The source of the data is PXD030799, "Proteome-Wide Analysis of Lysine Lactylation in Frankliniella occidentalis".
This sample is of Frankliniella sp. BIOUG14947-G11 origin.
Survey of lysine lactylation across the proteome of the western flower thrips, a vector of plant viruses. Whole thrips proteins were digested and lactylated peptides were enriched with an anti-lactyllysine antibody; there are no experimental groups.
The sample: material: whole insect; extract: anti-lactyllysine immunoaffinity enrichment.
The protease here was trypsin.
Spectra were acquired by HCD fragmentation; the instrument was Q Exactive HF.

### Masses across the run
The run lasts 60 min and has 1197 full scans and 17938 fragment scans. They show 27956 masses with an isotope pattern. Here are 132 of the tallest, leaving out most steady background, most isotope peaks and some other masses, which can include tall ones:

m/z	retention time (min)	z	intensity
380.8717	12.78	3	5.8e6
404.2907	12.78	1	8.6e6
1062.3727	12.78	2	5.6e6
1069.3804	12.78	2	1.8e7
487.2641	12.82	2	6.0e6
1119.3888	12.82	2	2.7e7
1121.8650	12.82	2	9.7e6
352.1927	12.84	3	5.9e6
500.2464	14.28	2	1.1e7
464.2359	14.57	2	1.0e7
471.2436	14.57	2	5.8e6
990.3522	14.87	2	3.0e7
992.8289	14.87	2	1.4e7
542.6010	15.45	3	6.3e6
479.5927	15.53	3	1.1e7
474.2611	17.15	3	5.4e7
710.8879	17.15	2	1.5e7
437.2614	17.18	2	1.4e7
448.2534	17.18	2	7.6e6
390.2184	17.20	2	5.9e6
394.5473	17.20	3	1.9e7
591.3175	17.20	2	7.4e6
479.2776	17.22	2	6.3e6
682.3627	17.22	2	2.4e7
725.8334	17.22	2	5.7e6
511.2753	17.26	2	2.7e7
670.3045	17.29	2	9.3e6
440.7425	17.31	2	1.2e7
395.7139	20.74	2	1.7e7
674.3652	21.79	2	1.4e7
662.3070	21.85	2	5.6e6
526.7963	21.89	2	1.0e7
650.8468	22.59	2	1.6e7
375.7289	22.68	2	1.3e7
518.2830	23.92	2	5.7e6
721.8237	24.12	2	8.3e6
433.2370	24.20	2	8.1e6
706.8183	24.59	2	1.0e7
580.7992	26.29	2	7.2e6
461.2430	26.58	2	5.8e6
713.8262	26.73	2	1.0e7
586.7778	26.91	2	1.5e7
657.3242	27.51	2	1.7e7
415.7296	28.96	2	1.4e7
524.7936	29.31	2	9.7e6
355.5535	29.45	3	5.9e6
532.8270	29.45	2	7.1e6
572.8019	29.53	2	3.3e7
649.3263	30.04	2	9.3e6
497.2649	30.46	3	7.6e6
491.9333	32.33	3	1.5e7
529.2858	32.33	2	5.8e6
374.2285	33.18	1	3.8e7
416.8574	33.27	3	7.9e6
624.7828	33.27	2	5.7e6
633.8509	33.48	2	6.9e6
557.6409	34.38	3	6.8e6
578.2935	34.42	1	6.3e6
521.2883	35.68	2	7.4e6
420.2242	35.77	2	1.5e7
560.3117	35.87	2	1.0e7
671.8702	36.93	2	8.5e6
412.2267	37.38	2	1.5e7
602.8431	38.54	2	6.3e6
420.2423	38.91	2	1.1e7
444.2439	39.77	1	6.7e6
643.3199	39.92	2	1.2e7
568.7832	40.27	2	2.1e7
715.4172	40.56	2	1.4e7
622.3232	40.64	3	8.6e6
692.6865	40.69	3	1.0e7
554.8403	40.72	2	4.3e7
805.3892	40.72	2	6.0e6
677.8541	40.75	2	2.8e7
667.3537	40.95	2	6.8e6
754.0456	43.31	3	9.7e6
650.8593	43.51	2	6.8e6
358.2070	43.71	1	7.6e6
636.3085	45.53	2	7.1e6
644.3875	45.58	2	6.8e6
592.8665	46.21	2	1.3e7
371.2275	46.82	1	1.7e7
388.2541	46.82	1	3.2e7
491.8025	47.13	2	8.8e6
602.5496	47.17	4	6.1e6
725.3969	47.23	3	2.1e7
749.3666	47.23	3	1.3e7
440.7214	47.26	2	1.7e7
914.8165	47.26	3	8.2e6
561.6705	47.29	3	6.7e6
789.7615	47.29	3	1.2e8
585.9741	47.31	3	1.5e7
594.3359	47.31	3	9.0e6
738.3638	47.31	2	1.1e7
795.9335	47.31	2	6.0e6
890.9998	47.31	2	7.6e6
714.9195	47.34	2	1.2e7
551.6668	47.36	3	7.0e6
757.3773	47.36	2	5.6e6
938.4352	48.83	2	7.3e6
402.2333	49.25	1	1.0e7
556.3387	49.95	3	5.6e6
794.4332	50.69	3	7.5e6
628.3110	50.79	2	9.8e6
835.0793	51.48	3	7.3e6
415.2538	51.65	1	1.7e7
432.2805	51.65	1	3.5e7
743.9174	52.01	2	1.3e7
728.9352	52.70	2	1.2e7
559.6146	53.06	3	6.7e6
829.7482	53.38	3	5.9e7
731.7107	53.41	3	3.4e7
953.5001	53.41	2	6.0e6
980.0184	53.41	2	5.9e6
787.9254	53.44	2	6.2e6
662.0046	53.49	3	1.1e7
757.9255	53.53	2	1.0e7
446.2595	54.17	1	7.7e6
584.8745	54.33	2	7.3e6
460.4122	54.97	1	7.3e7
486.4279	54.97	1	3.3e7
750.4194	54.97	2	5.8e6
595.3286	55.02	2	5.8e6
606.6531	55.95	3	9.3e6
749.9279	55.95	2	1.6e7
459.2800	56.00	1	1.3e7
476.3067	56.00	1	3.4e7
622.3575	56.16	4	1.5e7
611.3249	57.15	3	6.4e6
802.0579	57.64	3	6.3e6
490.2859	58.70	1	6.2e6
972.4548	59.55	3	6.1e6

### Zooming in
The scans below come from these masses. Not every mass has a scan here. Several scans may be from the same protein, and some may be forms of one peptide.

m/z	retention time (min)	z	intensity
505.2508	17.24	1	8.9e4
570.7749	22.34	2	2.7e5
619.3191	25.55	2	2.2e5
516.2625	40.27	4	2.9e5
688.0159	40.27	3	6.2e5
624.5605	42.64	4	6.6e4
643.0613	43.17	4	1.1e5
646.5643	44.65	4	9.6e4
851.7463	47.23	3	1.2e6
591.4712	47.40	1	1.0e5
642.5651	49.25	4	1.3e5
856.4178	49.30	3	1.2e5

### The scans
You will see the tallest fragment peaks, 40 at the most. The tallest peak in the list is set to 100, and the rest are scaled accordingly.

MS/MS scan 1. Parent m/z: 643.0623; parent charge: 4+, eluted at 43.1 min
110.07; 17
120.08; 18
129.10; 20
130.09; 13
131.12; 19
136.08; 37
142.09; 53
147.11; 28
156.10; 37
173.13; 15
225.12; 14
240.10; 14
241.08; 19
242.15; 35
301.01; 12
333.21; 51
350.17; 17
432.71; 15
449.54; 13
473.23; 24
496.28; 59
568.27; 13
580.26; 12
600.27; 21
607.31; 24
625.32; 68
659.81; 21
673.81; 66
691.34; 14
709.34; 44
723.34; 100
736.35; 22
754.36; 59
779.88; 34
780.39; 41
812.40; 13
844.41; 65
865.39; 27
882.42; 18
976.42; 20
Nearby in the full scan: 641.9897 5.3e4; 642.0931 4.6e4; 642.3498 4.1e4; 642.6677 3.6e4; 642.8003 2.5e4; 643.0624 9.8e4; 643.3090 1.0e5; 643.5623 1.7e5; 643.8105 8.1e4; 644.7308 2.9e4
ID: LQQFFNHHM[Oxidation]FVLEQEEYK[Carboxymethyl]K
Chance of being right: 0.75
Peak assignments: {"110.07": "immonium H", "120.08": "immonium F", "129.10": "y1-18", "130.09": "y1-17", "136.08": "immonium Y", "147.11": "y1", "225.12": "b2-17", "242.15": "b2", "333.21": "y2", "350.17": "int YK[Carboxymethyl]", "432.71": "y6-18^2+", "449.54": "b10^3+", "496.28": "y3", "600.27": "b9^2+", "607.31": "y4-18", "625.32": "y4", "673.81": "b10^2+", "723.34": "b11^2+", "736.35": "y5-18", "754.36": "y5", "779.88": "b12^2+", "780.39": "b12^2+ 13C", "844.41": "b13^2+", "865.39": "y6-17", "882.42": "y6"}

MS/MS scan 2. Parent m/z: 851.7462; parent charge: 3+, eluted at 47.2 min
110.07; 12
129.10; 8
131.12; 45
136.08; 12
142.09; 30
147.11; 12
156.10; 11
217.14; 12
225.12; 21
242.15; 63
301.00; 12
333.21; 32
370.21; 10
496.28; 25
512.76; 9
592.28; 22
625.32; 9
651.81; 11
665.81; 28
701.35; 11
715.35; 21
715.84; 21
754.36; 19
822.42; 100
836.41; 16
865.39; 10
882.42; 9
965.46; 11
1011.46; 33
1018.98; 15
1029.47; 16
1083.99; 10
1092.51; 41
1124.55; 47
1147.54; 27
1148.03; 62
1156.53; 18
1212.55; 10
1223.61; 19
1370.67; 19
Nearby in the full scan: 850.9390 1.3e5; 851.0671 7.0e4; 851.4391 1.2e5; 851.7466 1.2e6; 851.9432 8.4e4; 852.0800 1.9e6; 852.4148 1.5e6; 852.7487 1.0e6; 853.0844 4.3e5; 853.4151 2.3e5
ID: LQQFFNHHMFVLEQEEYK[Carboxymethyl]K
Chance of being right: 0.75
Peak assignments: {"110.07": "immonium H", "129.10": "y1-18", "136.08": "immonium Y", "147.11": "y1", "225.12": "b2-17", "242.15": "b2", "333.21": "y2", "370.21": "b3", "496.28": "y3", "592.28": "b9^2+", "625.32": "y4", "665.81": "b10^2+", "715.35": "b11^2+", "715.84": "b11^2+ 13C", "754.36": "y5", "836.41": "b13^2+", "865.39": "y6-17", "882.42": "y6", "1011.46": "y7", "1018.98": "y15^2+", "1029.47": "b16^2+", "1083.99": "y16-17^2+", "1092.51": "y16^2+", "1124.55": "y8", "1147.54": "y17-18^2+", "1148.03": "y17-17^2+", "1156.53": "y17^2+", "1223.61": "y9", "1370.67": "y10"}

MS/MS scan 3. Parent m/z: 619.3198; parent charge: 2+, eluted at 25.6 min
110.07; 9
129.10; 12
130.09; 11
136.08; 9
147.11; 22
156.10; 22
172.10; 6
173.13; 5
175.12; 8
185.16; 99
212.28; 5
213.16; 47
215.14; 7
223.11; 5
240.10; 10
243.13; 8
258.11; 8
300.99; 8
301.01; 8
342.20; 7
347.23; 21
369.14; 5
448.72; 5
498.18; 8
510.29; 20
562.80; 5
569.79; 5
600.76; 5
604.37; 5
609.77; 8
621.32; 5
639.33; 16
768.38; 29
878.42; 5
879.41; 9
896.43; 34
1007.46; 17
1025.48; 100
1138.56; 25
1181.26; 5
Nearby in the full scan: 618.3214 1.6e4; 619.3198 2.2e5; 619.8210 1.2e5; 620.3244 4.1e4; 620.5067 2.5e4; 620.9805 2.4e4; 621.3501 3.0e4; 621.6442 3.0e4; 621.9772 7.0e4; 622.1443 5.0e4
ID: VLEQEEYK[Lactyl]K
Chance of being right: 0.90
Peak assignments: {"129.10": "y1-18", "130.09": "y1-17", "136.08": "immonium Y", "147.11": "y1", "185.16": "a2", "213.16": "b2", "215.14": "int LE-28", "240.10": "int EQ-18", "243.13": "int LE", "258.11": "int EQ", "342.20": "b3", "347.23": "y2", "448.72": "y6^2+", "510.29": "y3", "569.79": "y8^2+", "621.32": "y4-18", "639.33": "y4", "768.38": "y5", "878.42": "y6-18", "879.41": "y6-17", "896.43": "y6", "1007.46": "y7-18", "1025.48": "y7", "1138.56": "y8"}

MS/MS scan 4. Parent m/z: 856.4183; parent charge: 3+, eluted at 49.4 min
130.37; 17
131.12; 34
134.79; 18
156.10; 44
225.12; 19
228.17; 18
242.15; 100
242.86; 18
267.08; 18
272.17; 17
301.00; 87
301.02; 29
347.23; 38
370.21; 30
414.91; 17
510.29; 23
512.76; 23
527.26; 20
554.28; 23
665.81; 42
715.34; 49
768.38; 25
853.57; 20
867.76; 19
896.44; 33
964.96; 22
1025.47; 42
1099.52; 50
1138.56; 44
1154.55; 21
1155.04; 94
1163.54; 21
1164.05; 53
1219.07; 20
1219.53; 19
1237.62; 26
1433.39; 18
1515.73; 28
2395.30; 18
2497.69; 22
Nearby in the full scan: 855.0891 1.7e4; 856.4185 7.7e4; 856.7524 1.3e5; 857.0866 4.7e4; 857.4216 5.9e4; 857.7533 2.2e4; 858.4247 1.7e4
Against scan 3, this peptide measures about 1329.61 Da heavier. The peaks in common include scan 3's y2, y3, y5, y6, y7 and y8.
ID: LQQFFNHHMFVLEQEEYK[Lactyl]K
Chance of being right: 0.75
Could also be: LQQFFNHHMFVLEQEEYKK[Lactyl] [0.10]
The fragments leave the site open.
Peak assignments for the first candidate: {"225.12": "b2-17", "242.15": "b2", "347.23": "y2", "370.21": "b3", "510.29": "y3", "665.81": "b10^2+", "715.34": "b11^2+", "768.38": "y5", "896.44": "y6", "964.96": "b15^2+", "1025.47": "y7", "1099.52": "y16^2+", "1138.56": "y8", "1154.55": "y17-18^2+", "1155.04": "y17-17^2+", "1163.54": "y17^2+", "1219.07": "y18-17^2+", "1237.62": "y9", "1515.73": "y11"}

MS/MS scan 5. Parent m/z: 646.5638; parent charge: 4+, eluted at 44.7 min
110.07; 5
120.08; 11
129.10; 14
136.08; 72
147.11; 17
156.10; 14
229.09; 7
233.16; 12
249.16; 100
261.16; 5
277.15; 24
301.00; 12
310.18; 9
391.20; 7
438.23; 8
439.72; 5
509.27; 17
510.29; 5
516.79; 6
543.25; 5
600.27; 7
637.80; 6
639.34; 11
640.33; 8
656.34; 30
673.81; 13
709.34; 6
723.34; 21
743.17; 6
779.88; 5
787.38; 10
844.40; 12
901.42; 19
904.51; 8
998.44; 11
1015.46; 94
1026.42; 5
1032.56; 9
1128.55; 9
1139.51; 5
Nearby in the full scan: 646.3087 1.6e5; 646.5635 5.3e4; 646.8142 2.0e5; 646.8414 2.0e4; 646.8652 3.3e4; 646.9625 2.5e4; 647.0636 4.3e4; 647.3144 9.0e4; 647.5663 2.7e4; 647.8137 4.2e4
ID: LQQFFNHHM[Oxidation]FVLEQEEYK[Lactyl]K
Chance of being right: 0.40
Peak assignments: {"110.07": "immonium H", "120.08": "immonium F", "129.10": "y1-18", "136.08": "immonium Y", "147.11": "y1", "439.72": "y6-18^2+", "510.29": "y3", "600.27": "b9^2+", "639.34": "y4", "673.81": "b10^2+", "723.34": "b11^2+", "779.88": "b12^2+", "844.40": "b13^2+"}

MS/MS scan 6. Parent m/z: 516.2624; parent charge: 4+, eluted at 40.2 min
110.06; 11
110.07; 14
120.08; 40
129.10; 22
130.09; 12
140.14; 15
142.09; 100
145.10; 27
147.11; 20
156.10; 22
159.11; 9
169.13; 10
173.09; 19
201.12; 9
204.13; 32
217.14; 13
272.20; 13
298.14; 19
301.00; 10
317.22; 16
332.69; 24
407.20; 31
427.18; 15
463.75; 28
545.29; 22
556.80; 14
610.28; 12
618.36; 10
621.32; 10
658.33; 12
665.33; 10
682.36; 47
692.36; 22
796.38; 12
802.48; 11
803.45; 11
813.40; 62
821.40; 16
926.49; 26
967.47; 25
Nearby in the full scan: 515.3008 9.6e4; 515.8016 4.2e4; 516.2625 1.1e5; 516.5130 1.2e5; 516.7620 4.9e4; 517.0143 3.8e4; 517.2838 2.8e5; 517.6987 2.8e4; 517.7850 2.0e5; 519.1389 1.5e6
ID: ATDKTFEEK[hydroxyisobutyryl]LMNNHLGK
Chance of being right: 0.25
Could also be: ATDK[hydroxyisobutyryl]TFEEKLMNNHLGK [0.15]
The fragments leave the site open.
Peak assignments for the first candidate: {"110.07": "immonium H", "120.08": "immonium F", "129.10": "y1-18", "130.09": "y1-17", "145.10": "a2", "147.11": "y1", "159.11": "y3^2+", "173.09": "b2", "204.13": "y2", "317.22": "y3", "407.20": "y7^2+", "463.75": "y8^2+", "665.33": "y6-17", "682.36": "y6", "796.38": "y7-17", "813.40": "y7", "926.49": "y8"}

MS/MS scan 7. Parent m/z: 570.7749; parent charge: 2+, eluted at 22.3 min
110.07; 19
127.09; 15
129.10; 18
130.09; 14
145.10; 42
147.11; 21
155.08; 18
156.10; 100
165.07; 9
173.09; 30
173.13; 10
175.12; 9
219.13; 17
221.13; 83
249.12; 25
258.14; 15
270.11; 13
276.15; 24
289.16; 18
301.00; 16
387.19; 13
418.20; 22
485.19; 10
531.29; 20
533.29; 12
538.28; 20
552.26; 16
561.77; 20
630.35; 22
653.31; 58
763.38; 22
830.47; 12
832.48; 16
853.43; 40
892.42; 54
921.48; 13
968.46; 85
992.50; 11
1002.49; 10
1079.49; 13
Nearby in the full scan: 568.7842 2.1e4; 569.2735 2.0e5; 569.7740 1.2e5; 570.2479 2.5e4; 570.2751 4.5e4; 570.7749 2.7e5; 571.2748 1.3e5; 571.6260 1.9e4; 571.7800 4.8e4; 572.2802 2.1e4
ID: ATDK[Lactyl]TFEEK
Chance of being right: 0.90
Peak assignments: {"129.10": "y1-18", "130.09": "y1-17", "145.10": "a2", "147.11": "y1", "155.08": "b2-18", "173.09": "b2", "221.13": "int TF-28", "249.12": "int TF", "258.14": "y2-18", "270.11": "b3-18", "276.15": "y2", "387.19": "y3-18", "552.26": "y4", "561.77": "precursor-18^2+", "653.31": "y5", "853.43": "y6", "968.46": "y7"}

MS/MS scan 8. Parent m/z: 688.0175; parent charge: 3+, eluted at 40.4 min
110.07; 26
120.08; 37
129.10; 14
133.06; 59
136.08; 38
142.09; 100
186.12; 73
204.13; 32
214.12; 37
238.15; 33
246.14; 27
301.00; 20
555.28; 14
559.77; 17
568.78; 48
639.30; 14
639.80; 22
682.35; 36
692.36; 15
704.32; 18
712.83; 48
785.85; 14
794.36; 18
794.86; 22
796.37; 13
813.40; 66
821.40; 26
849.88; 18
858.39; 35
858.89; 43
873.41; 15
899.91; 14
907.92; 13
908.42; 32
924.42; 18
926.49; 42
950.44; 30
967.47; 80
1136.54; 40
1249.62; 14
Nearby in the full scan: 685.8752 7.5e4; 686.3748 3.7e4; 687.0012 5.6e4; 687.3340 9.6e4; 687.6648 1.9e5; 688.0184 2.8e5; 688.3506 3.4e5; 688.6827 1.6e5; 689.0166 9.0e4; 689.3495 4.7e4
ID: ATDKTFEEK[hydroxyisobutyryl]LMNNHLGK
Chance of being right: 0.40
Peak assignments: {"110.07": "immonium H", "120.08": "immonium F", "129.10": "y1-18", "186.12": "y2-18", "204.13": "y2", "559.77": "b9-18^2+", "568.78": "b9^2+", "813.40": "y7", "873.41": "b14^2+", "926.49": "y8", "1136.54": "b9", "1249.62": "b10"}

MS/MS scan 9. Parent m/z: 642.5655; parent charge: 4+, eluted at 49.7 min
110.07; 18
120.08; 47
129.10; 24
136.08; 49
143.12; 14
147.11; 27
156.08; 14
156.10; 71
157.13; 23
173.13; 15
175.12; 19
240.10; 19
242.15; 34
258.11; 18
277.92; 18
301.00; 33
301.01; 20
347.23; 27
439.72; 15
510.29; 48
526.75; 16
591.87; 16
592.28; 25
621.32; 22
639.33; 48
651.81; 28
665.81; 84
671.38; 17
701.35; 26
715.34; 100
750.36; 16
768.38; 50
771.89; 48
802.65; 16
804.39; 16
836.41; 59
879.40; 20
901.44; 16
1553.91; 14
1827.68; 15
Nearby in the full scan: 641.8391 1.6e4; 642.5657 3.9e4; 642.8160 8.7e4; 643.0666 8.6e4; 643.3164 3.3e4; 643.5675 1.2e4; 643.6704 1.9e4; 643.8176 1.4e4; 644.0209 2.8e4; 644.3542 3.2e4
Against scan 3, this peptide measures about 1329.61 Da heavier. Shared peaks include scan 3's y1, y2, y3, y4 and y5.
ID: LQQFFNHHMFVLEQEEYK[Lactyl]K
Chance of being right: 0.75
Peak assignments: {"110.07": "immonium H", "120.08": "immonium F", "129.10": "y1-18", "136.08": "immonium Y", "147.11": "y1", "240.10": "int EQ-18", "242.15": "b2", "258.11": "int EQ", "347.23": "y2", "439.72": "y6-18^2+", "510.29": "y3", "526.75": "b8^2+", "592.28": "b9^2+", "621.32": "y4-18", "639.33": "y4", "665.81": "b10^2+", "715.34": "b11^2+", "750.36": "y5-18", "768.38": "y5", "771.89": "b12^2+", "836.41": "b13^2+", "879.40": "y6-17"}

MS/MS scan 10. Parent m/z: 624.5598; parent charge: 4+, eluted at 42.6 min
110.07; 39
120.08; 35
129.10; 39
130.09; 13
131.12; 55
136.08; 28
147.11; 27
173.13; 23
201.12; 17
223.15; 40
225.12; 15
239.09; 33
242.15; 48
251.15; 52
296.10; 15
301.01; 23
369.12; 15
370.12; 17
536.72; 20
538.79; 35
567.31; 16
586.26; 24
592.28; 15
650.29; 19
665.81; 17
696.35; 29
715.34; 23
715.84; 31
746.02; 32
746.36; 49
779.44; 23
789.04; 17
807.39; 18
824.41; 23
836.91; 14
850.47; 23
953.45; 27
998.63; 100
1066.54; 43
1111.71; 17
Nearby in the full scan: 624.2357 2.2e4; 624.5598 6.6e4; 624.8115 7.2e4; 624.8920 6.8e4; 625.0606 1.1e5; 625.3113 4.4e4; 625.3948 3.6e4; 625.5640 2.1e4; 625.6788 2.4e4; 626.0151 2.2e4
ID: LQQFFNHHMFVLEQEEYKK
Chance of being right: 0.99
Peak assignments: {"110.07": "immonium H", "120.08": "immonium F", "129.10": "y1-18", "130.09": "y1-17", "136.08": "immonium Y", "147.11": "y1", "225.12": "b2-17", "242.15": "b2", "567.31": "y4", "592.28": "b9^2+", "665.81": "b10^2+", "696.35": "y5", "715.34": "b11^2+", "715.84": "b11^2+ 13C", "807.39": "y6-17", "824.41": "y6", "953.45": "y7", "1066.54": "y8"}

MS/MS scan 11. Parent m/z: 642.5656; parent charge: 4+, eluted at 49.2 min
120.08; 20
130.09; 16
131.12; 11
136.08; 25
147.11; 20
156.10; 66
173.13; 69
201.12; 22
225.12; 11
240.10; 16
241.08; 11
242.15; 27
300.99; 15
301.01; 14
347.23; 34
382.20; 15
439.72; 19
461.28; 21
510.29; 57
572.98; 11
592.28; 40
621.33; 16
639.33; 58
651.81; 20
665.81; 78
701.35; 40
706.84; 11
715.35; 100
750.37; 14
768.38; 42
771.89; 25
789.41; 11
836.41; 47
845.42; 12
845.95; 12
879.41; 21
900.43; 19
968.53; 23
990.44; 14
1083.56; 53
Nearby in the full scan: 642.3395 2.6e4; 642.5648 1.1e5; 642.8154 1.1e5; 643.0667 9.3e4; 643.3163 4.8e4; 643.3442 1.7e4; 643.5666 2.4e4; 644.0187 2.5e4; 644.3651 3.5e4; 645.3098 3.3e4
Relative to scan 10, this peptide measures about 72.02 Da heavier. Shared peaks include scan 10's b2, b9^2+, b10^2+, b11^2+ and y1. Moved by the same mass: scan 10's y4 to 639.33, y5 to 768.38.
ID: LQQFFNHHMFVLEQEEYK[Lactyl]K
Chance of being right: 0.85
Peak assignments: {"120.08": "immonium F", "130.09": "y1-17", "136.08": "immonium Y", "147.11": "y1", "225.12": "b2-17", "242.15": "b2", "347.23": "y2", "439.72": "y6-18^2+", "510.29": "y3", "592.28": "b9^2+", "621.33": "y4-18", "639.33": "y4", "665.81": "b10^2+", "706.84": "b11-17^2+", "715.35": "b11^2+", "750.37": "y5-18", "768.38": "y5", "771.89": "b12^2+", "836.41": "b13^2+", "879.41": "y6-17", "900.43": "b14^2+"}

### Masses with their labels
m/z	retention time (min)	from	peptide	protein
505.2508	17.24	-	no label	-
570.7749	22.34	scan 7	ATDK[Lactyl]TFEEK	Myosin heavy chain, muscle isoform X3 (A0A9C6X1S5)
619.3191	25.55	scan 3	VLEQEEYK[Lactyl]K	Myosin heavy chain, muscle isoform X3 (A0A9C6X1S5)
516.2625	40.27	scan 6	ATDKTFEEK[hydroxyisobutyryl]LMNNHLGK (only a guess)	Myosin heavy chain, muscle isoform X3 (A0A9C6X1S5), if the peptide is right
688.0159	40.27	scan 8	ATDKTFEEK[hydroxyisobutyryl]LMNNHLGK (only a guess)	Myosin heavy chain, muscle isoform X3 (A0A9C6X1S5), if the peptide is right
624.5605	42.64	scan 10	LQQFFNHHMFVLEQEEYKK	Myosin heavy chain, muscle isoform X3 (A0A9C6X1S5)
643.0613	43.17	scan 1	LQQFFNHHM[Oxidation]FVLEQEEYK[Carboxymethyl]K (uncertain)	Myosin heavy chain, muscle isoform X3 (A0A9C6X1S5), if the peptide is right
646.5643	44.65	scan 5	LQQFFNHHM[Oxidation]FVLEQEEYK[Lactyl]K (only a guess)	Myosin heavy chain, muscle isoform X3 (A0A9C6X1S5), if the peptide is right
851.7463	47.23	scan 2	LQQFFNHHMFVLEQEEYK[Carboxymethyl]K (uncertain)	Myosin heavy chain, muscle isoform X3 (A0A9C6X1S5), if the peptide is right
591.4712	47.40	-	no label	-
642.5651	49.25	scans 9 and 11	LQQFFNHHMFVLEQEEYK[Lactyl]K	Myosin heavy chain, muscle isoform X3 (A0A9C6X1S5)
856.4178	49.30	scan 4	LQQFFNHHMFVLEQEEYK[Lactyl]K (site uncertain)	Myosin heavy chain, muscle isoform X3 (A0A9C6X1S5)

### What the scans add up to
- Scans 3, 4, 7, 10 and 11: 3 peptides of Myosin heavy chain, muscle isoform X3 (LOC113201709, A0A9C6X1S5, Frankliniella occidentalis). These scans cover residues 487-505 and 545-553 of its 1968 residues. Scans 1, 2, 5, 6, 8 and 9 may belong here too.